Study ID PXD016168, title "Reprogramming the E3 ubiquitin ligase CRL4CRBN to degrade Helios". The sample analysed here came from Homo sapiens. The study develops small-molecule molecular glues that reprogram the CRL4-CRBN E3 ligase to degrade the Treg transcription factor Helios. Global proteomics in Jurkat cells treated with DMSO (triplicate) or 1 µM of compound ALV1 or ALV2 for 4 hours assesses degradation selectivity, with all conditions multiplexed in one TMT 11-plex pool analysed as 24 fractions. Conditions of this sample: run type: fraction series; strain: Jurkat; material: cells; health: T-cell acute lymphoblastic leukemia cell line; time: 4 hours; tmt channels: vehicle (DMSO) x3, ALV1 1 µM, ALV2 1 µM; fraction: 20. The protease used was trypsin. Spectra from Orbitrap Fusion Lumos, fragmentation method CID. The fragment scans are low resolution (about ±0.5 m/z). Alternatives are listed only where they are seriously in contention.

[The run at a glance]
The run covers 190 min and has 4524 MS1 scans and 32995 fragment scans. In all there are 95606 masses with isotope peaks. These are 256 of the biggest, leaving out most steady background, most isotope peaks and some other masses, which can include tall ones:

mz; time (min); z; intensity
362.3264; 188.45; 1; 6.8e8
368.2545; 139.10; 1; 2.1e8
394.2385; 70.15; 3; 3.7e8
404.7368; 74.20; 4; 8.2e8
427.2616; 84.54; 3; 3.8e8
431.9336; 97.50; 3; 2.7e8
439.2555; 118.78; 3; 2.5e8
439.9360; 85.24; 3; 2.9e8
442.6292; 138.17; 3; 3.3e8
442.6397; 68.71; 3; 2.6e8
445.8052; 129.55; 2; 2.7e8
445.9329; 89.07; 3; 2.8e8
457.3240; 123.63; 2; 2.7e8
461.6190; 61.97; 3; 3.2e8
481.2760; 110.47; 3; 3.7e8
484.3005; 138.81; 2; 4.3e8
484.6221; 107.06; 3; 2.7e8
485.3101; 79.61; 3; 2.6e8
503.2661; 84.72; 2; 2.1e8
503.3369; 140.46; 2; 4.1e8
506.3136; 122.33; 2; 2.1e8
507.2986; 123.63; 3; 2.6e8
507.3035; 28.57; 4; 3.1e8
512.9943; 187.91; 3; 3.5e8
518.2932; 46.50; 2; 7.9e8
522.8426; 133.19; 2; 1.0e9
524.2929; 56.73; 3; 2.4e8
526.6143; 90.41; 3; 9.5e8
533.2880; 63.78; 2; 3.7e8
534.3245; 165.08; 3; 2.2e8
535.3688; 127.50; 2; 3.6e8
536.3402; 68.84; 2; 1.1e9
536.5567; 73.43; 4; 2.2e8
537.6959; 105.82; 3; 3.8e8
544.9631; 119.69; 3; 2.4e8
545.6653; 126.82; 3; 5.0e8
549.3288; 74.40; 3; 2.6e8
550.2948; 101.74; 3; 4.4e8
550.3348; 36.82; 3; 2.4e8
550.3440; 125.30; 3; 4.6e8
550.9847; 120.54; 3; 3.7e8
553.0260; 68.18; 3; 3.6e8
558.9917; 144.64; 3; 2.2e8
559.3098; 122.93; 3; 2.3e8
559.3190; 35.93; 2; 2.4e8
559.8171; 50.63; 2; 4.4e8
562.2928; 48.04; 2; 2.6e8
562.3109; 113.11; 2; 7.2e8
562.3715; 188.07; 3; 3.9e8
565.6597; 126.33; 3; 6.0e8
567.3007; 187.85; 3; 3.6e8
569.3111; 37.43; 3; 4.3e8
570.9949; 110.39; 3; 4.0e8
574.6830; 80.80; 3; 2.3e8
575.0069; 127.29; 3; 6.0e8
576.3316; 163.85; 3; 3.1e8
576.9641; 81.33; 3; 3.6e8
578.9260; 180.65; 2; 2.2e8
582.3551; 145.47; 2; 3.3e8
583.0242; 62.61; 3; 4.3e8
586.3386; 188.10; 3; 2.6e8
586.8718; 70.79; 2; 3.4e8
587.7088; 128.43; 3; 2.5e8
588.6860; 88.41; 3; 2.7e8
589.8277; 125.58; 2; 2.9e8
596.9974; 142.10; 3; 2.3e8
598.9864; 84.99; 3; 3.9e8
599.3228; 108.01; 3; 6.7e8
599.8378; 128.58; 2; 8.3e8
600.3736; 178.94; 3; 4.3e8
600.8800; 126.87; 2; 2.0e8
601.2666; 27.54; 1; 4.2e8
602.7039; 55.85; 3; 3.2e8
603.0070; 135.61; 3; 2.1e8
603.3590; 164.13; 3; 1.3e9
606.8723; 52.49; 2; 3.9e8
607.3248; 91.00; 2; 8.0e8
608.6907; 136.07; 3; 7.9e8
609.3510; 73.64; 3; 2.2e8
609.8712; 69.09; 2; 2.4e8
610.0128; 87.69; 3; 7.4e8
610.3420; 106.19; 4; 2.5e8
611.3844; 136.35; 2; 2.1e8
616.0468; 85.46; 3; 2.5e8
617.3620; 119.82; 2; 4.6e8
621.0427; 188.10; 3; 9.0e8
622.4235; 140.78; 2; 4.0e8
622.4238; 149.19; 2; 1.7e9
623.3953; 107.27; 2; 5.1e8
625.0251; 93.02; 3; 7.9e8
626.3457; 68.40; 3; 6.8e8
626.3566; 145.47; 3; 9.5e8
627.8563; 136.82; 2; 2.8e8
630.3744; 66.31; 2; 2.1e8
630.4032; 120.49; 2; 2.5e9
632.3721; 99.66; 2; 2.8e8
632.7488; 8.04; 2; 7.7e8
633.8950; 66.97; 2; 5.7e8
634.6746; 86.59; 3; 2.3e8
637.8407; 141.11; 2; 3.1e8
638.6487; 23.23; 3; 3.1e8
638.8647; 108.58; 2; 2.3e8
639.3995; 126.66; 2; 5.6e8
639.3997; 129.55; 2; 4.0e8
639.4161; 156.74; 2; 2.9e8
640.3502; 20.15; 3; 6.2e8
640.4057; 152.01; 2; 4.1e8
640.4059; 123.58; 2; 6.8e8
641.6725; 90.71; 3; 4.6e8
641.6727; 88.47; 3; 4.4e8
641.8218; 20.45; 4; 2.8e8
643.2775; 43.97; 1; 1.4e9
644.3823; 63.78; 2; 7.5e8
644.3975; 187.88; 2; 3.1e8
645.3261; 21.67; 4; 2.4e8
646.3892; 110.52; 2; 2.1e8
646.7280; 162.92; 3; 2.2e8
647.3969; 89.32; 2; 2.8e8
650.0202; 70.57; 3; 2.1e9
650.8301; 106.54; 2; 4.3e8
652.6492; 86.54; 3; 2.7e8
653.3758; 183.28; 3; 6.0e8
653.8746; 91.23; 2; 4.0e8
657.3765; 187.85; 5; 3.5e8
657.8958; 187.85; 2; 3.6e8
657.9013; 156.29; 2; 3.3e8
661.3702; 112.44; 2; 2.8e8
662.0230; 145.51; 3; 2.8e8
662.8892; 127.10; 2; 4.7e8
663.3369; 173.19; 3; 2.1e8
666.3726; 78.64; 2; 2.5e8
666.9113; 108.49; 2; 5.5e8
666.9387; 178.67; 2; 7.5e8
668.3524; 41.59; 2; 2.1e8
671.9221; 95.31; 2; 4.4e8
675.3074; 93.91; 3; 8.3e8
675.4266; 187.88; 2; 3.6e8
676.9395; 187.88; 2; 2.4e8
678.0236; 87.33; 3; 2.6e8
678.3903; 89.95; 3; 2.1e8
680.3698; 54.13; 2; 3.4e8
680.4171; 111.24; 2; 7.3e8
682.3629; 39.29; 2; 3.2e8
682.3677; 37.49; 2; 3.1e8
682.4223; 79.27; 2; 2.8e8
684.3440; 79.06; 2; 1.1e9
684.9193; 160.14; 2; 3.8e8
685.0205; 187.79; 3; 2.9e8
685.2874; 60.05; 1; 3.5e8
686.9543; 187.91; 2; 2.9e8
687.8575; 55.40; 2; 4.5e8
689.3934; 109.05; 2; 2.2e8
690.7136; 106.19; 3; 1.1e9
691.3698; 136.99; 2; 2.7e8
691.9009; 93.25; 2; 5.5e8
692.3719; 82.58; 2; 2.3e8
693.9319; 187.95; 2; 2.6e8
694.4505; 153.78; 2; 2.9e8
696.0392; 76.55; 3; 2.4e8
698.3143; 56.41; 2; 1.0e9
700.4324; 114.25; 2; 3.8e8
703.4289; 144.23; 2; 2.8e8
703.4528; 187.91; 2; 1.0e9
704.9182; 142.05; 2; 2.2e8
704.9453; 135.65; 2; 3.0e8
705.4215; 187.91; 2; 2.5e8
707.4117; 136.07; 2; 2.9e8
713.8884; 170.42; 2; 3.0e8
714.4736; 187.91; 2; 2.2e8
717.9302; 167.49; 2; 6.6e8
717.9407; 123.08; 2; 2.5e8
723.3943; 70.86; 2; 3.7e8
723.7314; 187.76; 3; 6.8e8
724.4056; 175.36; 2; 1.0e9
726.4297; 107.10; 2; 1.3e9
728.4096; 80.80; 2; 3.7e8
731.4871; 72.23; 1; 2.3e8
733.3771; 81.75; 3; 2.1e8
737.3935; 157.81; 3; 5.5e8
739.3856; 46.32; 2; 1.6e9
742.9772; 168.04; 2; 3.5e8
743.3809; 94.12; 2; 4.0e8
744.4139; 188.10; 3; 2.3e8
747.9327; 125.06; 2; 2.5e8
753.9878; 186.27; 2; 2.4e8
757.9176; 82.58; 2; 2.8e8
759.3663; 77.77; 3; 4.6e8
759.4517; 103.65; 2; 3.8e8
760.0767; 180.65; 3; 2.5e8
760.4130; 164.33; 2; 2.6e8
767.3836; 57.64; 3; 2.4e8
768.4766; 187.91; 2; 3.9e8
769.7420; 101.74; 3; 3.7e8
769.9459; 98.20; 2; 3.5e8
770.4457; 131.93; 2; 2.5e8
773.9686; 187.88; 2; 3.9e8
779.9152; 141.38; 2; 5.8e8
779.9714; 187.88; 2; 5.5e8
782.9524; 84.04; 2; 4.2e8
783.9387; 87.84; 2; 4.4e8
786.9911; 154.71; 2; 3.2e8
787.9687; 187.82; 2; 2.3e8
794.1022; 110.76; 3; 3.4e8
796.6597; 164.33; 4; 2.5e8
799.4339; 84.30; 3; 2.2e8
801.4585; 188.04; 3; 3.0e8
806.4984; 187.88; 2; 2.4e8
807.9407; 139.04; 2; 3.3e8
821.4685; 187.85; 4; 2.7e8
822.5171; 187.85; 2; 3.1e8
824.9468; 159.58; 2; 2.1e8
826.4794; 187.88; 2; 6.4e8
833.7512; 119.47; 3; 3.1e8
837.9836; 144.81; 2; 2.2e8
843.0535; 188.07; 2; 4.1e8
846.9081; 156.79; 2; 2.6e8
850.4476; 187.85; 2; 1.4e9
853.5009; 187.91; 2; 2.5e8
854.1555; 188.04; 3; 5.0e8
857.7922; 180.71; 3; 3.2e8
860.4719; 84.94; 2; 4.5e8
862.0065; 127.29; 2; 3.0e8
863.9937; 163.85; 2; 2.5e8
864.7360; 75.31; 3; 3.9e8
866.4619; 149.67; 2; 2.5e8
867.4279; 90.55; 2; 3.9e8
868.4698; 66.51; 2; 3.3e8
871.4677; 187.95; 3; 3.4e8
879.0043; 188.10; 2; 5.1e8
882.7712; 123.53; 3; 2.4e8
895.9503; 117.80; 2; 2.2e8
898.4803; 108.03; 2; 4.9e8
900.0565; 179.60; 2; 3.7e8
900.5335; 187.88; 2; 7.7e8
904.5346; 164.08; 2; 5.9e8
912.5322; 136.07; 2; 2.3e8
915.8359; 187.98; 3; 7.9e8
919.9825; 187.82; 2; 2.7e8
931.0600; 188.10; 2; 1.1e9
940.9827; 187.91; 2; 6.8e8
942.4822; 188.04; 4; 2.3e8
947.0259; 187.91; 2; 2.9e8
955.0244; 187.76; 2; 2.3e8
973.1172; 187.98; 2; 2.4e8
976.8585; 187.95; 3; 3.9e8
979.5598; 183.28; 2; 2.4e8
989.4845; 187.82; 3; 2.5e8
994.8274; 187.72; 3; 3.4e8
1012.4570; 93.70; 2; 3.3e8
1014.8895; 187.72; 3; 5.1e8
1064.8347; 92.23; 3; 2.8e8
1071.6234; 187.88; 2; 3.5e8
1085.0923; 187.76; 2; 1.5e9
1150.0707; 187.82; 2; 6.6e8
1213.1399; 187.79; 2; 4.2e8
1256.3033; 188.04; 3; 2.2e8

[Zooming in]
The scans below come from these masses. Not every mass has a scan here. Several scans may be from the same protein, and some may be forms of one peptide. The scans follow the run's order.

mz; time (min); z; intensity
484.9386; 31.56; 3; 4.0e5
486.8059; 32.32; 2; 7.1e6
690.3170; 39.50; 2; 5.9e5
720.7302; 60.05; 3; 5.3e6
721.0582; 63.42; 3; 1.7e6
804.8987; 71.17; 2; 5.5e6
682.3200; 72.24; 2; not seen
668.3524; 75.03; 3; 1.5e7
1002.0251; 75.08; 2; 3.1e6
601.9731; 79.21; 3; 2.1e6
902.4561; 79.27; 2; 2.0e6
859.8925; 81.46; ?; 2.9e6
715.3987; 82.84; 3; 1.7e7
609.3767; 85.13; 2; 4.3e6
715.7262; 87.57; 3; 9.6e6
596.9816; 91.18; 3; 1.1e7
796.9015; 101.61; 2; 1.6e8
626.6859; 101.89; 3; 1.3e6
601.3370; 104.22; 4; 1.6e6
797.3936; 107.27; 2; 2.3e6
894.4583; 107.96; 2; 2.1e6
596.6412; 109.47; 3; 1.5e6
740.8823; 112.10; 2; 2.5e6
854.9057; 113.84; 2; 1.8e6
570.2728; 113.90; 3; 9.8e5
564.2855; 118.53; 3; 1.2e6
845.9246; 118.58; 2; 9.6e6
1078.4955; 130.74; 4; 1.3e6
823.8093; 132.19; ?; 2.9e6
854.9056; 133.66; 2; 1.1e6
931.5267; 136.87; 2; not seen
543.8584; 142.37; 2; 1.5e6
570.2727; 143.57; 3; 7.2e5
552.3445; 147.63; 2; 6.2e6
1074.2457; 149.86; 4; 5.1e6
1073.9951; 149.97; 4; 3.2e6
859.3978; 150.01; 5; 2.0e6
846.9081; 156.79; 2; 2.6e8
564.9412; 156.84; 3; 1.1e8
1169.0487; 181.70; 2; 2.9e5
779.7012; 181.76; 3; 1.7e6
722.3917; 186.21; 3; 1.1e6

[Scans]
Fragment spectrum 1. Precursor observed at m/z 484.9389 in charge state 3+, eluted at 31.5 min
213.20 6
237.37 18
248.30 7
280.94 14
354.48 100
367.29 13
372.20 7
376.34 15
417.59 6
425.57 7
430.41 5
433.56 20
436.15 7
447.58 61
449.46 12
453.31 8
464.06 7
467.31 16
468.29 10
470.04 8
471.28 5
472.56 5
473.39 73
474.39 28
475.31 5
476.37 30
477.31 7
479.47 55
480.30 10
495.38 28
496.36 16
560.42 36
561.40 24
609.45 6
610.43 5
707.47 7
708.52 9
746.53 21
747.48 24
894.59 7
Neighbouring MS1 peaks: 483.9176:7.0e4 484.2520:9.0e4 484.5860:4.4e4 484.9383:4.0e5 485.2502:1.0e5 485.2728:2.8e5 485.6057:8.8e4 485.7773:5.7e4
Peptide candidates:
#1 (+229.16)-HQPN(+0.98)WSPK(+229.16) - 85%
#2 (+229.16)-HQ(+0.98)PNWSPK(+229.16) - 10%
The peaks do not settle the modification site.
Peak labels for the leading candidate: y2 2+ at 237.37; b2 2+ at 248.30; y3 2+ at 280.94; b4 2+ at 354.48; b1 at 367.29; y1 at 376.34; b5 2+ at 447.58; a2 at 467.31; y2 at 473.39; y2 isotope at 474.39; b2 at 495.38; y3 at 560.42; b4 at 707.47; y4 at 746.53

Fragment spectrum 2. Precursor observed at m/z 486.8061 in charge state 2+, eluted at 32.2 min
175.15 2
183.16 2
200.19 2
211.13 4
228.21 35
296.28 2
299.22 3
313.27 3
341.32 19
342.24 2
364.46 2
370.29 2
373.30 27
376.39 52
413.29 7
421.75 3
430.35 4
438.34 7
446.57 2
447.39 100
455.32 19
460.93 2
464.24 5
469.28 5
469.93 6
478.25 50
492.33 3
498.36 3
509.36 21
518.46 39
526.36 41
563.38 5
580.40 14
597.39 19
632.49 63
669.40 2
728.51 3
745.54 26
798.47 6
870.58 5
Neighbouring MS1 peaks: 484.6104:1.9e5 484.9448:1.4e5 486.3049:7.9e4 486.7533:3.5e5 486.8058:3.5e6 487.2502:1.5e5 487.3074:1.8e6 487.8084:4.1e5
Peptide candidates:
#1 LNINAAK(+229.16) - 99%
Peak labels: a2 at 200.19; b2-NH3 at 211.13; b2 at 228.21; a3 at 313.27; b3 at 341.32; y5 2+ at 373.30; y1 at 376.39; b4-NH3 at 438.34; y2 at 447.39; b4 at 455.32; parent-H2O 2+ at 478.25; a5 at 498.36; b5-NH3 at 509.36; y3 at 518.46; b5 at 526.36; b6-NH3 at 580.40; b6 at 597.39; y4 at 632.49; y5-NH3 at 728.51; y5 at 745.54

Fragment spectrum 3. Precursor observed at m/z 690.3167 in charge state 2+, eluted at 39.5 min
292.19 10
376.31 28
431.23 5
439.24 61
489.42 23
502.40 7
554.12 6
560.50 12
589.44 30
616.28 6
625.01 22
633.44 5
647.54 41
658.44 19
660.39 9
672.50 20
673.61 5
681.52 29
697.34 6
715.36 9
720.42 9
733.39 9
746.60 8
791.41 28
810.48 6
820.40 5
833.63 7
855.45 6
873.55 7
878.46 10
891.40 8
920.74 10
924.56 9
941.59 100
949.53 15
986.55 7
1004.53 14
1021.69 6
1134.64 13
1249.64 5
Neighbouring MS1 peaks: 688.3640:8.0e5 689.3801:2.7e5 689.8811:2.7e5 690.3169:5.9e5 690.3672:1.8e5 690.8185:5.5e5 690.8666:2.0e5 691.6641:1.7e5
Peptide candidates:
#1 AYGM(+15.99)PPSASAGQNL - 99%
Peak labels: b3 at 292.19; y4 at 431.23; b4 at 439.24; y5 at 502.40; y6 at 589.44; b6 at 633.44; y7 at 660.39; parent-H2O 2+ at 681.52; b7 at 720.42; b8 at 791.41; b9 at 878.46; y10-NH3 at 924.56; y10 at 941.59; b10 at 949.53; b12 at 1134.64

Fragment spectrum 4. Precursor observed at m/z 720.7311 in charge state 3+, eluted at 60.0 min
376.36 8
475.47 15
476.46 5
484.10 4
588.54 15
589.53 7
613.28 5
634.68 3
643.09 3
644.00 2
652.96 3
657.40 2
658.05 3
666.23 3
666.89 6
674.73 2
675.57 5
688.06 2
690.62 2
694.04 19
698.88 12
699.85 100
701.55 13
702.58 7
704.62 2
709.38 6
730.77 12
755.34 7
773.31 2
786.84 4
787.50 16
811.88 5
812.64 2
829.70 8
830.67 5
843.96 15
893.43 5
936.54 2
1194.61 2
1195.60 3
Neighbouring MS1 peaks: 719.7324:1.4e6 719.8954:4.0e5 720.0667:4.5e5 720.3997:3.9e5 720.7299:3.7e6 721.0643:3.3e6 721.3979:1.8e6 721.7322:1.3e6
Peptide candidates:
#1 (+229.16)-TVEM(+15.99)TENGSHQLIVK(+229.16) - 99%
Peak labels: y1 at 376.36; y2 at 475.47; y2 isotope at 476.46; y6 2+ at 484.10; y3 at 588.54; y3 isotope at 589.53; b10-H2O 2+ at 657.40; y4 at 701.55; y4 isotope at 702.58; b11 2+ at 730.77; y5 at 829.70; y5 isotope at 830.67; b6 at 936.54; b9 at 1194.61

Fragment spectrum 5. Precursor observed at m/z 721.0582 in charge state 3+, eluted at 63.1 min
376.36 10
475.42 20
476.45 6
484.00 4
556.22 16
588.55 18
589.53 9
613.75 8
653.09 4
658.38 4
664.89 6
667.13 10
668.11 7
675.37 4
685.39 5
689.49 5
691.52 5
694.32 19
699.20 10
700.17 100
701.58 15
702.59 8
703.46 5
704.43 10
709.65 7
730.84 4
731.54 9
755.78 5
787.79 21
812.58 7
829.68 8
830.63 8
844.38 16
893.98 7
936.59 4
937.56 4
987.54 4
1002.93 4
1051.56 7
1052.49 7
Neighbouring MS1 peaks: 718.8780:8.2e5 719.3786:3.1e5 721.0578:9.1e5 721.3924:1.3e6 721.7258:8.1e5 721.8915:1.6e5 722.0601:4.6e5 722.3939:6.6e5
Compared with scan 4, this peptide measures about 0.98 Da heavier. The peaks in common include scan 4's b6, b11 2+, y1, y2, y3, y4, y5 and y6 2+.
Peptide candidates:
#1 (+229.16)-TVEM(+15.99)TEN(+0.98)GSHQLIVK(+229.16) - 95%
Peak labels: y1 at 376.36; y2 at 475.42; y2 isotope at 476.45; y6 2+ at 484.00; y8 2+ at 556.22; y3 at 588.55; y3 isotope at 589.53; y9 2+ at 613.75; b10 2+ at 667.13; y4 at 701.58; y4 isotope at 702.59; b11 2+ at 730.84; b12 2+ at 787.79; y5-NH3 at 812.58; y5 at 829.68; b13 2+ at 844.38; b6 at 936.59; b7 at 1051.56

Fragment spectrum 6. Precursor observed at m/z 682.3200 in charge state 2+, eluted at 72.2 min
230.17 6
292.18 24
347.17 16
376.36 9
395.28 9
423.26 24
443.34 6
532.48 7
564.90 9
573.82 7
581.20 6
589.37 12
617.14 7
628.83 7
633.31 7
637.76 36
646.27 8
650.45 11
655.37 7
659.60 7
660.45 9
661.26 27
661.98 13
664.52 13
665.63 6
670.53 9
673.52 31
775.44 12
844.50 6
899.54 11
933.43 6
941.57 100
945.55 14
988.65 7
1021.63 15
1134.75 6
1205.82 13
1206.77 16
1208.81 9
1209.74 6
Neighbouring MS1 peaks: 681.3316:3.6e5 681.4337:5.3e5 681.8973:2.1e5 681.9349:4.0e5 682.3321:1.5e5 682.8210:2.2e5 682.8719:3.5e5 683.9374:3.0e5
Against scan 3, the neutral mass is about 15.99 Da lighter. Recurring here: that scan's b3, y6, y7 and y10. Moved by the same mass: that scan's b4 to 423.26, b8 to 775.44, b10 to 933.43.
Peptide candidates:
#1 AYGMPPSASAGQNL - 99%
Peak labels: b3 at 292.18; a4 at 395.28; b4 at 423.26; y6 at 589.37; y7 at 660.45; parent-H2O 2+ at 673.52; b8 at 775.44; b10 at 933.43; y10 at 941.57

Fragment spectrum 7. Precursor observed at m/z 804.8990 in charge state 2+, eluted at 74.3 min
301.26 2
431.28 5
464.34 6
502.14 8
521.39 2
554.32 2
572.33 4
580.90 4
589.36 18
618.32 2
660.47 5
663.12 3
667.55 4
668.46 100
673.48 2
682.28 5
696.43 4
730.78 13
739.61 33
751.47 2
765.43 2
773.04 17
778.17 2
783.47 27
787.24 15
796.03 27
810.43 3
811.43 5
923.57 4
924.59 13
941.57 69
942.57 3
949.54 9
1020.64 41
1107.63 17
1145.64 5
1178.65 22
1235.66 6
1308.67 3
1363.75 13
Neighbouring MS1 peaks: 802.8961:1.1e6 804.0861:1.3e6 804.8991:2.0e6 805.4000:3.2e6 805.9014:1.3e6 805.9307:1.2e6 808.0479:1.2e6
Compared with scan 3, this peptide measures about 229.16 Da heavier. Shared peaks include that scan's y4, y6, y7 and y10. Shifted by that mass: that scan's b3 to 521.39, b4 to 668.46, b7 to 949.54, b8 to 1020.64, b9 to 1107.63.
Peptide candidates:
#1 (+229.16)-AYGM(+15.99)PPSASAGQNL - 99%
Peak labels: b1 at 301.26; y4 at 431.28; b2 at 464.34; b3 at 521.39; y6-NH3 at 572.33; y6 at 589.36; y7 at 660.47; b4 at 668.46; b5 at 765.43; parent-H2O 2+ at 796.03; y10-H2O at 923.57; y10-NH3 at 924.59; y10 at 941.57; y10 isotope at 942.57; b7 at 949.54; b8 at 1020.64; b9 at 1107.63; y12 at 1145.64; b10 at 1178.65; b11 at 1235.66; y13 at 1308.67; b12 at 1363.75

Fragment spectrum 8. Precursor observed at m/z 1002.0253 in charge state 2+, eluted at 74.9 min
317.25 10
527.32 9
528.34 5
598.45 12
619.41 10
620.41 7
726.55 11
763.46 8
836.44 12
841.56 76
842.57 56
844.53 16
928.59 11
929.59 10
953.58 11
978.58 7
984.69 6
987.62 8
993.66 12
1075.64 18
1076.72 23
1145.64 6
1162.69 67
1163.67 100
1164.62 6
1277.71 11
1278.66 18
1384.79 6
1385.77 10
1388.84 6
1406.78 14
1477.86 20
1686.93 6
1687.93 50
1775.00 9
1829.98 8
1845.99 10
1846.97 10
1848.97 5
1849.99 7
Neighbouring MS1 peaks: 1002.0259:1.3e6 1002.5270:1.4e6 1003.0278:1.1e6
Peptide candidates:
#1 (+229.16)-SPLAQDSPSQGSPALYR - 99%
Peak labels: b1 at 317.25; b3 at 527.32; b4 at 598.45; y5 at 619.41; b5 at 726.55; y7 at 763.46; b6 at 841.56; b7 at 928.59; y9 at 978.58; y10 at 1075.64; y11-NH3 at 1145.64; y11 at 1162.69; y12 at 1277.71; b12 at 1384.79; y13-NH3 at 1388.84; y16 at 1686.93

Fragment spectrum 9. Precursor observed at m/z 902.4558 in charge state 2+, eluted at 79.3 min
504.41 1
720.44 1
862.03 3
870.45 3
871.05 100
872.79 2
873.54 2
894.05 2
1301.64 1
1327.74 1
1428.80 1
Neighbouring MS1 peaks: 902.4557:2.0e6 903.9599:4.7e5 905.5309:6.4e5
Peptide candidates:
#1 (+229.16)-M(+15.99)TGC(+57.02)LEFSEAGK(+229.16) - 90%
Peak labels: y3 at 504.41; y5 at 720.44; b11 at 1428.80

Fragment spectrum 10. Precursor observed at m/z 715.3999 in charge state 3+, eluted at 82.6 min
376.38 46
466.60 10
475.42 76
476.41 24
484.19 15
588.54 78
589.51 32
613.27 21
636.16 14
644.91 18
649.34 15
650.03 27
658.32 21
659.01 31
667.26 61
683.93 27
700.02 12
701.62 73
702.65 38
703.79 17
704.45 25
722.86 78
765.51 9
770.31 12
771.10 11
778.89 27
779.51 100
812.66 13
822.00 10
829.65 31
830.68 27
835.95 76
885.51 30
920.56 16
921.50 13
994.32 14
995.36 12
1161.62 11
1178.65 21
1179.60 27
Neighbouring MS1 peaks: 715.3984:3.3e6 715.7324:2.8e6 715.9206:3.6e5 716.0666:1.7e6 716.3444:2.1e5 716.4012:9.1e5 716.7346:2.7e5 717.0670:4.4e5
Relative to scan 4, this peptide measures about 15.99 Da lighter. Recurring here: that scan's y1, y2, y3, y4, y5 and y6 2+. Moved by the same mass: that scan's b6 to 920.56, b9 to 1178.65.
Peptide candidates:
#1 (+229.16)-TVEMTENGSHQLIVK(+229.16) - 99%
Peak labels: y1 at 376.38; y2 at 475.42; y2 isotope at 476.41; y6 2+ at 484.19; y3 at 588.54; y3 isotope at 589.51; y9 2+ at 613.27; b10-H2O 2+ at 649.34; b10 2+ at 658.32; y4 at 701.62; y4 isotope at 702.65; b12 2+ at 778.89; y5-NH3 at 812.66; y5 at 829.65; b6 at 920.56; b9-NH3 at 1161.62; b9 at 1178.65

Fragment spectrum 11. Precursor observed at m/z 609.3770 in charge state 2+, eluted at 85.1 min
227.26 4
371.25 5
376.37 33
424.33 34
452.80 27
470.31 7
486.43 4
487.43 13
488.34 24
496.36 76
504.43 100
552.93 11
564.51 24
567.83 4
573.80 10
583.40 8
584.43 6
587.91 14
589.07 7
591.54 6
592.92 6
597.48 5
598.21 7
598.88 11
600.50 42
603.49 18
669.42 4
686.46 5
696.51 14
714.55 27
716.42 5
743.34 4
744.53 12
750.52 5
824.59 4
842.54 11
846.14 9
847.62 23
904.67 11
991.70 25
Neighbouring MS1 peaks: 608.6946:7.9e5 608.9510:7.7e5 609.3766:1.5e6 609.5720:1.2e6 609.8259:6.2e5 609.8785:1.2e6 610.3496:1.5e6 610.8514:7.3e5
Peptide candidates:
#1 ILSGPFVQK(+229.16) - 99%
Peak labels: b2 at 227.26; b4 at 371.25; y1 at 376.37; y5 2+ at 424.33; y6 2+ at 452.80; y2-H2O at 486.43; y2-NH3 or y7-H2O 2+ at 487.43; y7 2+ at 496.36; y2 at 504.43; y8 2+ at 552.93; b6-H2O at 597.48; parent-H2O 2+ at 600.50; y3 at 603.49; a7 at 686.46; b7-H2O at 696.51; b7 at 714.55; y4 at 750.52; b8-H2O at 824.59; b8 at 842.54; y5 at 847.62; y6 at 904.67; y7 at 991.70

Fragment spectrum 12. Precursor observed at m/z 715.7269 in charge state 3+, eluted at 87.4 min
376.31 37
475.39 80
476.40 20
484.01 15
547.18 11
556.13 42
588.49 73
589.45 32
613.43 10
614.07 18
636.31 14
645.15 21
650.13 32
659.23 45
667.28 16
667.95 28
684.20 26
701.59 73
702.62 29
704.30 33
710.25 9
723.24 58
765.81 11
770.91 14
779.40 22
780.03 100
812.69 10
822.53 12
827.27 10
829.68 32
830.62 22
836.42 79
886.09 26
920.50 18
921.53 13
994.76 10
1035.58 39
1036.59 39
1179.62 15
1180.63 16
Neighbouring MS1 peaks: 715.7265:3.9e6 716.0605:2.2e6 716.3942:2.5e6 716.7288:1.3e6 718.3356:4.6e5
Relative to scan 10, the neutral mass is about 0.98 Da heavier. The peaks in common include that scan's b6, y1, y2, y3, y4, y5, y6 2+ and y9 2+.
Peptide candidates:
#1 (+229.16)-TVEMTEN(+0.98)GSHQLIVK(+229.16) - 98%
Peak labels: y1 at 376.31; y2 at 475.39; y2 isotope at 476.40; y6 2+ at 484.01; b8 2+ or y8-H2O 2+ at 547.18; y8 2+ at 556.13; y3 at 588.49; y3 isotope at 589.45; y9 2+ at 613.43; b10 2+ at 659.23; y4 at 701.59; y4 isotope at 702.62; b11 2+ at 723.24; b12 2+ at 779.40; y5-NH3 at 812.69; y5 at 829.68; y5 isotope at 830.62; b6 at 920.50; b6 isotope at 921.53; b7 at 1035.58; b9 at 1179.62

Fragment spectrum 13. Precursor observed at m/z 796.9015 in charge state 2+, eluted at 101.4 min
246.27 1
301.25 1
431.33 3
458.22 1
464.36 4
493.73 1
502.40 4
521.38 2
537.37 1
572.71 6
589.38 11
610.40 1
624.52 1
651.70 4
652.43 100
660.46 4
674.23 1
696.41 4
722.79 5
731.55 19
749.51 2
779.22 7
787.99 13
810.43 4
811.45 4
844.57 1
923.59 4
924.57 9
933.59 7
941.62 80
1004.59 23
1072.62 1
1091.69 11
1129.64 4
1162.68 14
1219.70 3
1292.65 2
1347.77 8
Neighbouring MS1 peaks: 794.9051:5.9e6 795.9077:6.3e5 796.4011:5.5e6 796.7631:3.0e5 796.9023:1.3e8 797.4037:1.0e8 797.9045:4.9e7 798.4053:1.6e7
Relative to scan 6, this peptide measures about 229.16 Da heavier. The peaks in common include that scan's y6, y7 and y10. Moved by the same mass: scan 6's b3 to 521.38, b4 to 652.43, b8 to 1004.59, b10 to 1162.68.
Peptide candidates:
#1 (+229.16)-AYGMPPSASAGQNL - 99%
Peak labels: y2 at 246.27; y4 at 431.33; b2 at 464.36; y5 at 502.40; b3 at 521.38; y6 at 589.38; b4 at 652.43; y7 at 660.46; b5-H2O at 731.55; b5 at 749.51; parent-H2O 2+ at 787.99; y9 at 844.57; y10-H2O at 923.59; y10-NH3 at 924.57; b7 at 933.59; y10 at 941.62; b8 at 1004.59; y11 at 1072.62; b9 at 1091.69; y12 at 1129.64; b10 at 1162.68; b11 at 1219.70; y13 at 1292.65; b12 at 1347.77

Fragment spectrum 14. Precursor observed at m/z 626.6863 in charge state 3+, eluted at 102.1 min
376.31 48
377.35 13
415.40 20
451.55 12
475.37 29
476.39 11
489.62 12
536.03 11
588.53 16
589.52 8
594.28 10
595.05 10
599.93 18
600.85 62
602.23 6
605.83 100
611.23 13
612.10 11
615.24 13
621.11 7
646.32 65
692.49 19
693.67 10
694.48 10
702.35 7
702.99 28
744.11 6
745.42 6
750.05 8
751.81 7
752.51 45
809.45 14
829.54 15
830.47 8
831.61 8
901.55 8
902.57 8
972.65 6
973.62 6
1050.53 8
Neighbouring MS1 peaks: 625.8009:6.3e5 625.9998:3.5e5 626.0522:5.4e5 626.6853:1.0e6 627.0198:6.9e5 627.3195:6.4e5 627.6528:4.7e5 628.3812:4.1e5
Peptide candidates:
#1 (+229.16)-ESGVDIAAGNM(+15.99)LVK(+229.16) - 99%
Peak labels: y1 at 376.31; y1 isotope at 377.35; b7 2+ at 451.55; y2 at 475.37; y2 isotope at 476.39; y7 2+ at 489.62; y3 at 588.53; y3 isotope at 589.52; b4 at 602.23; b12 2+ at 702.35; y5-H2O at 831.61; b7 at 901.55; b8 at 972.65

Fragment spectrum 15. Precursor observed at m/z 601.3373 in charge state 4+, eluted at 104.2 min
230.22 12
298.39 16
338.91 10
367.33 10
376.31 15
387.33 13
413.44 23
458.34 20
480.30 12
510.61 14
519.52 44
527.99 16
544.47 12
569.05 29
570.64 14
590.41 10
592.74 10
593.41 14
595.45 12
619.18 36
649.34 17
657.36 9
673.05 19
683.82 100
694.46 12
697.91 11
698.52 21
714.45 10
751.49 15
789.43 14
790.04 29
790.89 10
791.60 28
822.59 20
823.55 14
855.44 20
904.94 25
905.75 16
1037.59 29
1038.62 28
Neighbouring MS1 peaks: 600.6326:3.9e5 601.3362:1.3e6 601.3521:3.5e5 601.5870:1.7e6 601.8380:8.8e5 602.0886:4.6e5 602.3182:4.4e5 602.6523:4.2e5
Peptide candidates:
#1 (+229.16)-SYLTGAWK(+229.16)PDTEHAVIR - 99%
Peak labels: y5 2+ at 298.39; y3 at 387.33; y7 2+ at 413.44; y4 at 458.34; b2 at 480.30; y9 2+ at 519.52; y11 3+ at 527.99; y13 3+ at 570.64; b3 at 593.41; y5 at 595.45; b13 3+ at 649.34; b14 3+ at 673.05; b8 2+ at 683.82; b4 at 694.46; y10 2+ at 697.91; b5 at 751.49; b10 2+ at 789.43; b6 at 822.59; b6 isotope at 823.55; y9 at 1037.59

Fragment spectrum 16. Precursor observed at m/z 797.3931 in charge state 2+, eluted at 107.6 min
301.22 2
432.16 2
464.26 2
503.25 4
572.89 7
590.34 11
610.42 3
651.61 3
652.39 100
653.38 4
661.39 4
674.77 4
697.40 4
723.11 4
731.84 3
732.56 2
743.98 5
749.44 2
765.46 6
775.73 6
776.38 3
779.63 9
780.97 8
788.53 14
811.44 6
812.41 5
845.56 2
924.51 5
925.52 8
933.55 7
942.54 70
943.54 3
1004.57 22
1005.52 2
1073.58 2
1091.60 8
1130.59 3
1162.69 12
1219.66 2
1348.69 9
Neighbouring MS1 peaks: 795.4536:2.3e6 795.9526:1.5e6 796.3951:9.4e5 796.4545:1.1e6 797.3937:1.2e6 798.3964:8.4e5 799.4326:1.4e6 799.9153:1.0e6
Against scan 13, this peptide measures about 0.98 Da heavier. Shared peaks include that scan's b2, b4, b5, b7, b8, b9, b10 and b11.
Peptide candidates:
#1 (+229.16)-AYGMPPSASAGQ(+0.98)NL - 85%
#2 (+229.16)-AYGMPPSASAGQN(+0.98)L - 10%
The peaks do not settle the modification site.
Peak labels for the leading candidate: b1 at 301.22; y4 at 432.16; b2 at 464.26; y6 at 590.34; b4 at 652.39; b4 isotope at 653.38; y7 at 661.39; b5 at 749.44; parent-H2O 2+ at 788.53; y9 at 845.56; y10-H2O at 924.51; y10-NH3 at 925.52; b7 at 933.55; y10 at 942.54; y10 isotope at 943.54; b8 at 1004.57; b8 isotope at 1005.52; b9 at 1091.60; y12 at 1130.59; b10 at 1162.69; b11 at 1219.66; b12 at 1348.69

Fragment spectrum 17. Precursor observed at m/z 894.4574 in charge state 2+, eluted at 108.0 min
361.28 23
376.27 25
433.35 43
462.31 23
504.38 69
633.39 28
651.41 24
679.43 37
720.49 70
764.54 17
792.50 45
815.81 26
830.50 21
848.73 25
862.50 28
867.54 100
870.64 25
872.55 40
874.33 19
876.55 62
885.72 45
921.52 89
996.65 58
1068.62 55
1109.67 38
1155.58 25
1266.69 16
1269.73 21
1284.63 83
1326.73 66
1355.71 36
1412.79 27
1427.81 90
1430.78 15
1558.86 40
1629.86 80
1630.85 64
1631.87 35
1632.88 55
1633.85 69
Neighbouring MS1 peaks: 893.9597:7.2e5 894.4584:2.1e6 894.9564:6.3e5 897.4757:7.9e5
Against scan 9, this peptide measures about 16.00 Da lighter. Shared peaks include that scan's y3 and y5. Shifted by that mass: that scan's b11 to 1412.79.
Peptide candidates:
#1 (+229.16)-MTGC(+57.02)LEFSEAGK(+229.16) - 99%
Peak labels: b1 at 361.28; y1 at 376.27; y2 at 433.35; b2 at 462.31; y3 at 504.38; y4 at 633.39; a4 at 651.41; b4 at 679.43; y5 at 720.49; a5 at 764.54; b5 at 792.50; y6 at 867.54; parent-H2O 2+ at 885.72; b6 at 921.52; y7 at 996.65; b7 at 1068.62; y8 at 1109.67; b8 at 1155.58; b9-H2O at 1266.69; y9 at 1269.73; b9 at 1284.63; y10 at 1326.73; b10 at 1355.71; b11 at 1412.79; y11 at 1427.81

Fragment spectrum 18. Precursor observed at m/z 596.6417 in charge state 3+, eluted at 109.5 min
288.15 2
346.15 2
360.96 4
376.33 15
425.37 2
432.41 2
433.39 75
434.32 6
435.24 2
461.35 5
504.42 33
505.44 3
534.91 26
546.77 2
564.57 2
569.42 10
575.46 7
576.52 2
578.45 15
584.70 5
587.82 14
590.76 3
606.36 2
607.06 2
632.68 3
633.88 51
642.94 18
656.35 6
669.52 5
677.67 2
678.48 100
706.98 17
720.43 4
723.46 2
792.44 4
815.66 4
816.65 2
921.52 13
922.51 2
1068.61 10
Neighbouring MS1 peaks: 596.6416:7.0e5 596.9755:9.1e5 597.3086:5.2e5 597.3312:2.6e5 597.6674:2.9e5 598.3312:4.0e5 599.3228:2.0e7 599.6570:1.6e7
The same neutral mass as scan 17, at another charge, but 2 min later. The peaks in common include scan 17's b5, b6, b7, y1, y2, y3 and y5.
Peptide candidates:
#1 (+229.16)-MTGC(+57.02)LEFSEAGK(+229.16) - 99%
Peak labels: y5 2+ at 360.96; y1 at 376.33; y6-H2O 2+ at 425.37; y2 at 433.39; b6 2+ at 461.35; y3 at 504.42; y3 isotope at 505.44; b7 2+ at 534.91; b8-H2O 2+ at 569.42; b8 2+ at 578.45; parent-H2O 3+ at 590.76; b9-H2O 2+ at 633.88; b9 2+ at 642.94; b10-H2O 2+ at 669.52; b10 2+ at 678.48; b11 2+ at 706.98; y5 at 720.43; b5 at 792.44; b6 at 921.52; b6 isotope at 922.51; b7 at 1068.61

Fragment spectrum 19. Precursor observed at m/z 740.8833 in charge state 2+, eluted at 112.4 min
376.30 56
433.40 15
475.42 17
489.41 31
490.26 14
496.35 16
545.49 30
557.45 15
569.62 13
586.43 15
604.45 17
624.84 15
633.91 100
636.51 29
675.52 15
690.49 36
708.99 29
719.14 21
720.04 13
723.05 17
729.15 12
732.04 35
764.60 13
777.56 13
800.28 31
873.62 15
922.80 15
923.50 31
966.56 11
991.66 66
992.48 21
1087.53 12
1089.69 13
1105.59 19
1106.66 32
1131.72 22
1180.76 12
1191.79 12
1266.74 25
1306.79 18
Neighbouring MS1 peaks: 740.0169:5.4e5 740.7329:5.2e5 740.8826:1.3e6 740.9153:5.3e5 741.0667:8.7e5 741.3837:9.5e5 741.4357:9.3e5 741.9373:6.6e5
Peptide candidates:
#1 TIC(+57.02)DPEEFLK(+229.16) - 99%
Peak labels: y1 at 376.30; y2 at 489.41; b4 at 490.26; y6 2+ at 496.35; y8-H2O 2+ at 624.84; y8 2+ at 633.91; y3 at 636.51; y9 2+ at 690.49; parent-H2O 2+ at 732.04; y6 at 991.66; b8 at 992.48; b9-H2O at 1087.53; y7-NH3 at 1089.69; b9 at 1105.59; y7 at 1106.66; y8 at 1266.74

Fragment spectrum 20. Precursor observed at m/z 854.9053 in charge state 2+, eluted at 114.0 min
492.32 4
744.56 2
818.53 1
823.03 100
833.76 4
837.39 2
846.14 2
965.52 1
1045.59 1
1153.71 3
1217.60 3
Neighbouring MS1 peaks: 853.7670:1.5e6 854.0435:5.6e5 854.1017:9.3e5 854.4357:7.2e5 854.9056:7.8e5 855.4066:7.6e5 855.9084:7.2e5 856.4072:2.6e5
Peptide candidates:
#1 (+229.16)-FDYYM(+15.99)PAIAGC(+57.02)R - 90%
Peak labels: b2 at 492.32; b4 at 818.53; b5 at 965.52; y10 at 1217.60

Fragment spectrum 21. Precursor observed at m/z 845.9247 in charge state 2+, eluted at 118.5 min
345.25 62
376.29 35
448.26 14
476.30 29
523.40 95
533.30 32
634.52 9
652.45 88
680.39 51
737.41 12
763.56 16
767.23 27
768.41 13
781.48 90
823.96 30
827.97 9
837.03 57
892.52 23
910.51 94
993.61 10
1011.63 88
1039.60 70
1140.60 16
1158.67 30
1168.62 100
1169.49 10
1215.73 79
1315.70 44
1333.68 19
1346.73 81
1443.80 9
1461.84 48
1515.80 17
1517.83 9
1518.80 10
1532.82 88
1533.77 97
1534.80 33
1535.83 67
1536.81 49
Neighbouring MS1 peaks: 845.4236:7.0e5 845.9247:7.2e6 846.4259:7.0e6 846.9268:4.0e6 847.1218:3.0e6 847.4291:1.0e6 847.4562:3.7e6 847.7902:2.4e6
Peptide candidates:
#1 (+229.16)-DMGFTEEEFK(+229.16) - 99%
Peak labels: b1 at 345.25; y1 at 376.29; a2 at 448.26; b2 at 476.30; y2 at 523.40; b3 at 533.30; y3-H2O at 634.52; y3 at 652.45; b4 at 680.39; y4-H2O or b5-H2O at 763.56; y4 or b5 at 781.48; parent-H2O 2+ at 837.03; b6-H2O or y5-H2O at 892.52; y5 at 910.51; y6-H2O at 993.61; y6 at 1011.63; b7 at 1039.60; a8 or y7-H2O at 1140.60; y7 at 1158.67; b8 at 1168.62; b8 isotope at 1169.49; y8 at 1215.73; b9 at 1315.70; y9 at 1346.73

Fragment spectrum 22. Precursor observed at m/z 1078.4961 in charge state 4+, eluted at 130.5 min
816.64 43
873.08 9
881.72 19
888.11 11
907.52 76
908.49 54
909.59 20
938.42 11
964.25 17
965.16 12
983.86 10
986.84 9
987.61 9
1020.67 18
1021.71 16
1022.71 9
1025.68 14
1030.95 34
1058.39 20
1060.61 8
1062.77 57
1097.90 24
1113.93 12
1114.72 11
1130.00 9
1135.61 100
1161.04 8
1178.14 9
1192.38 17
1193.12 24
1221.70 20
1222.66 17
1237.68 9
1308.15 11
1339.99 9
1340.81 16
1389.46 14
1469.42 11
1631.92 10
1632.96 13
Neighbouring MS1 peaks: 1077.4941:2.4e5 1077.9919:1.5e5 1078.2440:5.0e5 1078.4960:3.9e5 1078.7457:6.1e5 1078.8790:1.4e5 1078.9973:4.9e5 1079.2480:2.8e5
Peptide candidates:
#1 (+229.16)-M(+15.99)C(+57.02)LESLQEHC(+57.02)NNLYDDDGTHPSLISNLPNC(+57.02)C(+57.02)K(+229.16) with an M+2 precursor - 60%
#2 (+229.16)-M(+15.99)C(+57.02)LESLQEHC(+57.02)NN(+0.98)LYDDDGTHPSLISNLPNC(+57.02)C(+57.02)K(+229.16) with an M+1 precursor - 10%
#3 (+229.16)-M(+15.99)C(+57.02)LESLQEHC(+57.02)N(+0.98)NLYDDDGTHPSLISNLPNC(+57.02)C(+57.02)K(+229.16) with an M+1 precursor - 10%
#4 (+229.16)-M(+15.99)C(+57.02)LESLQ(+0.98)EHC(+57.02)NNLYDDDGTHPSLISNLPNC(+57.02)C(+57.02)K(+229.16) with an M+1 precursor - 5%
The 1 Da shift has two readings: isotope or deamidation.
Peak labels for the leading candidate: y12 2+ at 816.64; b12 2+ at 881.72; y5 at 907.52; y5 isotope at 908.49; y15 2+ at 964.25; y6 at 1020.67; b17 2+ at 1192.38; y8 at 1221.70; y8 isotope at 1222.66; b20 2+ at 1339.99; y12 at 1631.92

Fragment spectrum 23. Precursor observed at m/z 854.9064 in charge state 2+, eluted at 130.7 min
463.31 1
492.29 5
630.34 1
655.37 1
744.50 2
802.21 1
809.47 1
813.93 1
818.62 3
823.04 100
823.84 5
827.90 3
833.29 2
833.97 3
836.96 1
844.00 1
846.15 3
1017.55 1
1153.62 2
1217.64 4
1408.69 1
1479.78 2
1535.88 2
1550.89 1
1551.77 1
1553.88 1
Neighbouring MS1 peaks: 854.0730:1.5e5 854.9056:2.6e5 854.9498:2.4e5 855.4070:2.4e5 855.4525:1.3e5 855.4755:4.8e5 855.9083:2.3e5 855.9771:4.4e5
The same precursor as scan 20, but 17 min later. Shared peaks include scan 20's b2, b4 and y10.
Peptide candidates:
#1 (+229.16)-FDYYM(+15.99)PAIAGC(+57.02)R - 90%
Peak labels: y4 at 463.31; b2 at 492.29; b3 at 655.37; b4 at 818.62; parent-H2O 2+ at 846.15; y10 at 1217.64

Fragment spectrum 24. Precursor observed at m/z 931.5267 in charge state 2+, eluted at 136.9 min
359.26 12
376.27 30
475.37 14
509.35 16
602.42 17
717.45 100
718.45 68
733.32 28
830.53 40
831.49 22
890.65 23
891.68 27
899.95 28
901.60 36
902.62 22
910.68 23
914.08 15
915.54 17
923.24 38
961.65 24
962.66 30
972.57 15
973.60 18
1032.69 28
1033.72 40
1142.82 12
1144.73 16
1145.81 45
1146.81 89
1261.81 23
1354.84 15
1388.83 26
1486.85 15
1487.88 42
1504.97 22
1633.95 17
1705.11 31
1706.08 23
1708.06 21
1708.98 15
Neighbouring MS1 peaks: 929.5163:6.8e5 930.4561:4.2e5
Relative to scan 14, this peptide measures about 16.00 Da lighter. Shared peaks include that scan's b4, b7, b8 and y1.
Peptide candidates:
#1 (+229.16)-ESGVDIAAGNMLVK(+229.16) - 99%
Peak labels: b1 at 359.26; y1 at 376.27; a3 or y2 at 475.37; b4 at 602.42; b5 at 717.45; b6 at 830.53; b6 isotope at 831.49; y6 at 890.65; b7 at 901.60; b7 isotope at 902.62; y7 at 961.65; b8 at 972.57; y8 at 1032.69; y9 at 1145.81; b13 at 1486.85

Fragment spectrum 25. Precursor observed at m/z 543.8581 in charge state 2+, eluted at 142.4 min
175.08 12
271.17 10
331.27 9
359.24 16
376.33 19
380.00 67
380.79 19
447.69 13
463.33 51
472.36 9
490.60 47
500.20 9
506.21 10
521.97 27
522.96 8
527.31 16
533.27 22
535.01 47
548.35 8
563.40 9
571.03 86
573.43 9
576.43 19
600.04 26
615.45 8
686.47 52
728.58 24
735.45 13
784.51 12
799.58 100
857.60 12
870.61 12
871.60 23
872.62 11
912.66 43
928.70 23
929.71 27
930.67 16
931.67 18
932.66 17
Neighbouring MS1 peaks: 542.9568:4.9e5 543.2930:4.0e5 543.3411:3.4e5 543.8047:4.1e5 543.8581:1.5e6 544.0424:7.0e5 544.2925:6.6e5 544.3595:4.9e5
Peptide candidates:
#1 (+229.16)-EITLLLR - 45%
#2 (+229.16)-ELTLLLR - 45%
#3 anything else - 10%
These differ only by I and L, which have the same mass.
Peak labels for the leading candidate: y1 at 175.08; a1 at 331.27; b1 at 359.24; b2 at 472.36; parent-H2O 2+ at 535.01; b3 at 573.43; y5 at 615.45; b4 at 686.47; y6 at 728.58; b5 at 799.58; b6 at 912.66

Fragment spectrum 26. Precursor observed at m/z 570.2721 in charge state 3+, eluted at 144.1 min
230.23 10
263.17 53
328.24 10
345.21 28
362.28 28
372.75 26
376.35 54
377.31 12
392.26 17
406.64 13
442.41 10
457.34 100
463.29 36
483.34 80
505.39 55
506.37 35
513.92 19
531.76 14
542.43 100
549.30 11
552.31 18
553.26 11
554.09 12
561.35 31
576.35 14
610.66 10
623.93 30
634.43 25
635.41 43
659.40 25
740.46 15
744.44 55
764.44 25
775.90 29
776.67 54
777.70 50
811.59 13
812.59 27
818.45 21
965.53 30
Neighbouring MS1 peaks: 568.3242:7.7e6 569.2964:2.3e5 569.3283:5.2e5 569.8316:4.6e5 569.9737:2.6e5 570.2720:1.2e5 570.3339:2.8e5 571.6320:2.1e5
Peptide candidates:
#1 (+229.16)-FDYYM(+15.99)PAIAGC(+57.02)R - 90%
Peak labels: y7 2+ at 372.75; y3 at 392.26; y4 at 463.29; b6 2+ at 531.76; y5 at 576.35; b8 2+ at 623.93; b9 2+ at 659.40; y7 at 744.44; b4 at 818.45; b5 at 965.53

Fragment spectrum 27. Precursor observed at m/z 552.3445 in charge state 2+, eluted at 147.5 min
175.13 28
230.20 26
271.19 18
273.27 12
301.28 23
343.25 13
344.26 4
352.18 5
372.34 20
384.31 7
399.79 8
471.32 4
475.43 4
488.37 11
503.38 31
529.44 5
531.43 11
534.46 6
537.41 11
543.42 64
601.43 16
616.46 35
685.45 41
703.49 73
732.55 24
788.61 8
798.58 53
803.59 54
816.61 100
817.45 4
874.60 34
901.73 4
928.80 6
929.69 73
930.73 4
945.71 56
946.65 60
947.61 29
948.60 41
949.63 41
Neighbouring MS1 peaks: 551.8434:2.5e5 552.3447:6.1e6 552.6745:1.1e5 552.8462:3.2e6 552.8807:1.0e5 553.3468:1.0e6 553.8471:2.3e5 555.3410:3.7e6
Peptide candidates:
#1 (+229.16)-AAMLSLLR - 99%
Peak labels: y1 at 175.13; y2-NH3 at 271.19; a1 at 273.27; b1 at 301.28; b2 at 372.34; y3-NH3 at 384.31; y4-NH3 at 471.32; a3 at 475.43; y4 at 488.37; b3 at 503.38; parent-H2O 2+ at 543.42; y5 at 601.43; b4 at 616.46; b5-H2O at 685.45; b5 at 703.49; y6 at 732.55; a6 at 788.61; b6-H2O at 798.58; y7 at 803.59; b6 at 816.61; b6 isotope at 817.45; a7 at 901.73; b7 at 929.69; b7 isotope at 930.73

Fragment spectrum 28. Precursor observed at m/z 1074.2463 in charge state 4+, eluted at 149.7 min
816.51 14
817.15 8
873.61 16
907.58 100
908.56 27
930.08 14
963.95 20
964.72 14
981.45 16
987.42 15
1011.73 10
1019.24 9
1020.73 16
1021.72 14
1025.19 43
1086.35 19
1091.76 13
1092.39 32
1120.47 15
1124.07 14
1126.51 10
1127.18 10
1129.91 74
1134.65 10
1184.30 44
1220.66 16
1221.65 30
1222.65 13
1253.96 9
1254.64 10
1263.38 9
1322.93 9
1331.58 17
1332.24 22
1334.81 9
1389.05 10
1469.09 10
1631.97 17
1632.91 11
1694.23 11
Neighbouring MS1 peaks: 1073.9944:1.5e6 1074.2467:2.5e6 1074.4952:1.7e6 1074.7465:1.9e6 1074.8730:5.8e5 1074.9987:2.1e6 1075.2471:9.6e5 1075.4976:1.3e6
Peptide candidates:
#1 (+229.16)-MC(+57.02)LESLQEHC(+57.02)NNLYDDDGTHPSLISNLPNC(+57.02)C(+57.02)K(+229.16) with an M+1 precursor - 70%
#2 (+229.16)-MC(+57.02)LESLQEHC(+57.02)N(+0.98)NLYDDDGTHPSLISNLPNC(+57.02)C(+57.02)K(+229.16) - 20%
The 1 Da shift has two readings: isotope or deamidation.
Peak labels for the leading candidate: b11 2+ or y12 2+ at 816.51; b12 2+ at 873.61; y5 at 907.58; y5 isotope at 908.56; b13 2+ at 930.08; b23 3+ at 987.42; b14 2+ at 1011.73; y6 at 1020.73; b24 3+ at 1025.19; b7 at 1091.76; b16 2+ at 1126.51; b27 3+ at 1129.91; y7 at 1134.65; b17 2+ at 1184.30; b8 at 1220.66; y8 at 1221.65; y8 isotope at 1222.65; b19 2+ at 1263.38; b20-H2O 2+ or y21-H2O 2+ at 1322.93; b20 2+ or y21 2+ at 1331.58; y9 at 1334.81; y22 2+ at 1389.05; y23 2+ at 1469.09; y12 or b11 at 1631.97; b27 2+ at 1694.23

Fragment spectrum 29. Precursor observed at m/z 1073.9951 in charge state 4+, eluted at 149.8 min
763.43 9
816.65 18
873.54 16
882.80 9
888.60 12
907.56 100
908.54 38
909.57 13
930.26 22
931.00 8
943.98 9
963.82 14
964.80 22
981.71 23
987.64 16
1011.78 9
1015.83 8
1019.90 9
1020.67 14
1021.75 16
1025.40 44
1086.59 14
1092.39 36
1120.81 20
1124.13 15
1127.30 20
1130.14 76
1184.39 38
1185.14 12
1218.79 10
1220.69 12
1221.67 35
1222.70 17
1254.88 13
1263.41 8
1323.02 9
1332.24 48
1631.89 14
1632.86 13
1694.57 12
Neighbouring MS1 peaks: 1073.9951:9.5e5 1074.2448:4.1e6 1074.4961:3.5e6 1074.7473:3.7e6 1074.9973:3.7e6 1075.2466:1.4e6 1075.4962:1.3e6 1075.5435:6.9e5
Peptide candidates:
#1 (+229.16)-MC(+57.02)LESLQEHC(+57.02)NNLYDDDGTHPSLISNLPNC(+57.02)C(+57.02)K(+229.16) - 90%
Peak labels: b4 at 763.43; b11 2+ or y12 2+ at 816.65; b12 2+ at 873.54; y5 at 907.56; y5 isotope at 908.54; b13 2+ at 930.26; b14 2+ at 1011.78; y6 at 1020.67; y16 2+ at 1021.75; y24 3+ at 1025.40; b17 2+ at 1184.39; b8 at 1220.69; y8 at 1221.67; y8 isotope at 1222.70; b19 2+ at 1263.41; y12 or b11 at 1631.89

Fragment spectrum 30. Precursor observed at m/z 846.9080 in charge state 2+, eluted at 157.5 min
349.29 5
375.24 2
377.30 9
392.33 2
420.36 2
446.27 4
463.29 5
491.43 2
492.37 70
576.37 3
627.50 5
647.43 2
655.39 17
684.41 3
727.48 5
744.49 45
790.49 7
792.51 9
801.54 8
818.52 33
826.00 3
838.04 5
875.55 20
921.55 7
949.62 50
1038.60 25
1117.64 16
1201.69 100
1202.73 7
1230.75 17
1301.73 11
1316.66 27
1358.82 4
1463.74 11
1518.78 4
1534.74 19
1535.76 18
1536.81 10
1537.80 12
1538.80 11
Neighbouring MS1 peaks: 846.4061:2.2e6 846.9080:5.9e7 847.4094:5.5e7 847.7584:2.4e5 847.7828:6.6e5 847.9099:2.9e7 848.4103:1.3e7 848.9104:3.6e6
Against scan 26, the neutral mass is about 15.99 Da lighter. The peaks in common include that scan's b4, y3, y4, y5 and y7. Shifted by that mass: scan 26's b5 to 949.62.
Peptide candidates:
#1 (+229.16)-FDYYMPAIAGC(+57.02)R - 99%
Peak labels: a1 at 349.29; y3-NH3 at 375.24; b1 at 377.30; y3 at 392.33; y4-NH3 at 446.27; y4 at 463.29; b2 at 492.37; y5 at 576.37; a3 at 627.50; y6 at 647.43; b3 at 655.39; y7-NH3 at 727.48; y7 at 744.49; a4 at 790.49; b4-NH3 at 801.54; b4 at 818.52; parent-H2O 2+ at 838.04; y8 at 875.55; a5 at 921.55; b5 at 949.62; y9 at 1038.60; b7 at 1117.64; y10 at 1201.69; b8 at 1230.75; b9 at 1301.73; y11 at 1316.66; b10 at 1358.82; b11 at 1518.78

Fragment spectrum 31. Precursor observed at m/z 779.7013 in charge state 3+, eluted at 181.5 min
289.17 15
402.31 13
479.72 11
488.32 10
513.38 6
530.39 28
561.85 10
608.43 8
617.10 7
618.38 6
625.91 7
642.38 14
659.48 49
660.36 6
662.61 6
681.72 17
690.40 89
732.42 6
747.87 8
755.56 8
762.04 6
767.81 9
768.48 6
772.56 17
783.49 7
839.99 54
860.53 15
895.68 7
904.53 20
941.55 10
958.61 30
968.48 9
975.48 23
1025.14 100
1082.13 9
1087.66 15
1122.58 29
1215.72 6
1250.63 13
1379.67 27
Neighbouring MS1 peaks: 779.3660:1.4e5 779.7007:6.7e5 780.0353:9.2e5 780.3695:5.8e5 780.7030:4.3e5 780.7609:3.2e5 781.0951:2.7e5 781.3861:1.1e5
Peptide candidates:
#1 (+229.16)-C(+57.02)NNNQDFQEWLEQLNR - 99%
Peak labels: y2 at 289.17; y3 at 402.31; b6 2+ at 488.32; y4-NH3 at 513.38; y4 at 530.39; b7 2+ at 561.85; y9 2+ at 608.43; b8-H2O 2+ at 617.10; b3 at 618.38; b8 2+ at 625.91; y5-NH3 at 642.38; y5 at 659.48; y5 isotope at 660.36; b9 2+ at 690.40; b4 at 732.42; y6-NH3 at 755.56; y6 at 772.56; b10 2+ at 783.49; b11 2+ at 839.99; b5 or y13 2+ at 860.53; b12-H2O 2+ at 895.68; b12 2+ at 904.53; y7-NH3 at 941.55; y7 at 958.61; b13 2+ at 968.48; b6 at 975.48; b14 2+ at 1025.14; b15 2+ at 1082.13; y8 at 1087.66; b7 at 1122.58; y9 at 1215.72; b8 at 1250.63; b9 at 1379.67

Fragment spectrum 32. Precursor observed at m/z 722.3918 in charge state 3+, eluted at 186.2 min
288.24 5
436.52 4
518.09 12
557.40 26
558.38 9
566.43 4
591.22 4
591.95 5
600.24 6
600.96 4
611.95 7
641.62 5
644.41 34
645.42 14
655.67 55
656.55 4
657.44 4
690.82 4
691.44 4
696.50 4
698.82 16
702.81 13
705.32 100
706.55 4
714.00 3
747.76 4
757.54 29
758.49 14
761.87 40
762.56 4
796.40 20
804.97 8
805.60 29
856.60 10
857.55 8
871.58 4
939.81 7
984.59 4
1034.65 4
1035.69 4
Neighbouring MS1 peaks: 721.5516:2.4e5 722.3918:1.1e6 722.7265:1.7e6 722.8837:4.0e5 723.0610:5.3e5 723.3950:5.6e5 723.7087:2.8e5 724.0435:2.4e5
Peptide candidates:
#1 (+229.16)-IHDYLYFQVLSPGDIR - 99%
Peak labels: y2 at 288.24; b5 2+ at 436.52; b6 2+ at 518.09; y5 at 557.40; y5 isotope at 558.38; y10 2+ at 566.43; y6 at 644.41; y6 isotope at 645.42; b8 2+ at 655.67; b9 2+ at 705.32; y7 at 757.54; b10 2+ at 761.87; b11-H2O 2+ or b11-NH3 2+ at 796.40; b11 2+ at 804.97; y8 at 856.60; b5 at 871.58; b14 2+ at 939.81; y9 at 984.59; b6 at 1034.65

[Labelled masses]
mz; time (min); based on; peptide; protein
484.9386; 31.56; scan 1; (+229.16)-HQPN(+0.98)WSPK(+229.16) (site uncertain); ADA
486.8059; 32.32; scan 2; LNINAAK(+229.16); ADA
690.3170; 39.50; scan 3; AYGM(+15.99)PPSASAGQNL; ADA
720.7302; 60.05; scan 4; (+229.16)-TVEM(+15.99)TENGSHQLIVK(+229.16); ARHGEF6
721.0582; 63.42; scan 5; (+229.16)-TVEM(+15.99)TEN(+0.98)GSHQLIVK(+229.16); ARHGEF6
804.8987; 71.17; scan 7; (+229.16)-AYGM(+15.99)PPSASAGQNL; ADA
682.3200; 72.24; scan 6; AYGMPPSASAGQNL; ADA
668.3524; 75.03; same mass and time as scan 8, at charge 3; (+229.16)-SPLAQDSPSQGSPALYR; CDCA2
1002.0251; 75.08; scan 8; (+229.16)-SPLAQDSPSQGSPALYR; CDCA2
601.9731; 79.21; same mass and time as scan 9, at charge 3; (+229.16)-M(+15.99)TGC(+57.02)LEFSEAGK(+229.16); CDCA2
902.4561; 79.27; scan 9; (+229.16)-M(+15.99)TGC(+57.02)LEFSEAGK(+229.16); CDCA2
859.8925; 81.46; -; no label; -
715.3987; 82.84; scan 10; (+229.16)-TVEMTENGSHQLIVK(+229.16); ARHGEF6
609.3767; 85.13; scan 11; ILSGPFVQK(+229.16); GART
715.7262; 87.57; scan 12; (+229.16)-TVEMTEN(+0.98)GSHQLIVK(+229.16); ARHGEF6
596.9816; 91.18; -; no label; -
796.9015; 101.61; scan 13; (+229.16)-AYGMPPSASAGQNL; ADA
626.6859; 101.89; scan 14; (+229.16)-ESGVDIAAGNM(+15.99)LVK(+229.16); GART
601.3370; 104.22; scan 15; (+229.16)-SYLTGAWK(+229.16)PDTEHAVIR; ADA
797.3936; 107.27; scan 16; (+229.16)-AYGMPPSASAGQ(+0.98)NL (site uncertain); ADA
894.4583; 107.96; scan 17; (+229.16)-MTGC(+57.02)LEFSEAGK(+229.16); CDCA2
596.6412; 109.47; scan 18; (+229.16)-MTGC(+57.02)LEFSEAGK(+229.16); CDCA2
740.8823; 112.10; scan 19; TIC(+57.02)DPEEFLK(+229.16); ARHGEF6
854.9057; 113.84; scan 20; (+229.16)-FDYYM(+15.99)PAIAGC(+57.02)R; ADA
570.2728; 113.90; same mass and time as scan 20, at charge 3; (+229.16)-FDYYM(+15.99)PAIAGC(+57.02)R; ADA
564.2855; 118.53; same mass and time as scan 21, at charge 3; (+229.16)-DMGFTEEEFK(+229.16); ADA
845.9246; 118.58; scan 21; (+229.16)-DMGFTEEEFK(+229.16); ADA
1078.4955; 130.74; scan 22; (+229.16)-M(+15.99)C(+57.02)LESLQEHC(+57.02)NNLYDDDGTHPSLISNLPNC(+57.02)C(+57.02)K(+229.16) with an M+2 precursor (uncertain); CDCA2
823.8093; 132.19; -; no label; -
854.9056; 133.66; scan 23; (+229.16)-FDYYM(+15.99)PAIAGC(+57.02)R; ADA
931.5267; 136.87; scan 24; (+229.16)-ESGVDIAAGNMLVK(+229.16); GART
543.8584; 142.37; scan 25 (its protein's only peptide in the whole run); (+229.16)-EITLLLR (I or L uncertain); LYST (or a close relative) (rests on one peptide)
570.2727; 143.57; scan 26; (+229.16)-FDYYM(+15.99)PAIAGC(+57.02)R; ADA
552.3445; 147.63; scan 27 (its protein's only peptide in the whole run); (+229.16)-AAMLSLLR; CHUK (rests on one peptide)
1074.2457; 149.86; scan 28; (+229.16)-MC(+57.02)LESLQEHC(+57.02)NNLYDDDGTHPSLISNLPNC(+57.02)C(+57.02)K(+229.16) with an M+1 precursor (uncertain); CDCA2
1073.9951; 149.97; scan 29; (+229.16)-MC(+57.02)LESLQEHC(+57.02)NNLYDDDGTHPSLISNLPNC(+57.02)C(+57.02)K(+229.16); CDCA2
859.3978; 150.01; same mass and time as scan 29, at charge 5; (+229.16)-MC(+57.02)LESLQEHC(+57.02)NNLYDDDGTHPSLISNLPNC(+57.02)C(+57.02)K(+229.16); CDCA2
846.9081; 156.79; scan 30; (+229.16)-FDYYMPAIAGC(+57.02)R; ADA
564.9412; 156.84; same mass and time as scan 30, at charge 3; (+229.16)-FDYYMPAIAGC(+57.02)R; ADA
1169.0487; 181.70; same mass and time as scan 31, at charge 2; (+229.16)-C(+57.02)NNNQDFQEWLEQLNR; ARHGEF6
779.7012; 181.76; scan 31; (+229.16)-C(+57.02)NNNQDFQEWLEQLNR; ARHGEF6
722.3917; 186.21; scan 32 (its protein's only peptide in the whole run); (+229.16)-IHDYLYFQVLSPGDIR; PRADC1 (rests on one peptide)

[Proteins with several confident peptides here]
- Scans 1, 2, 3, 6, 7, 13, 15, 16, 20, 21, 23, 26 and 30: 6 peptides of Adenosine deaminase (ADA, P00813). These scans cover residues 65-76, 157-164, 266-282, 314-323, 325-331 and 350-363 of its 363 residues.
- Scans 4, 5, 10, 12, 19 and 31: 3 peptides of Rho guanine nucleotide exchange factor 6 (ARHGEF6, Q15052). These scans cover residues 23-32, 152-166 and 530-545 of its 776 residues.
- Scans 8, 9, 17, 18, 22, 28 and 29: 3 peptides of Cell division cycle-associated protein 2 (CDCA2, Q69YH5). These scans cover residues 120-136, 161-172 and 338-369 of its 1023 residues.
- Scans 11, 14 and 24: 2 peptides of Trifunctional purine biosynthetic protein adenosine-3 (GART, P22102). These scans cover residues 439-452 and 898-906 of its 1010 residues.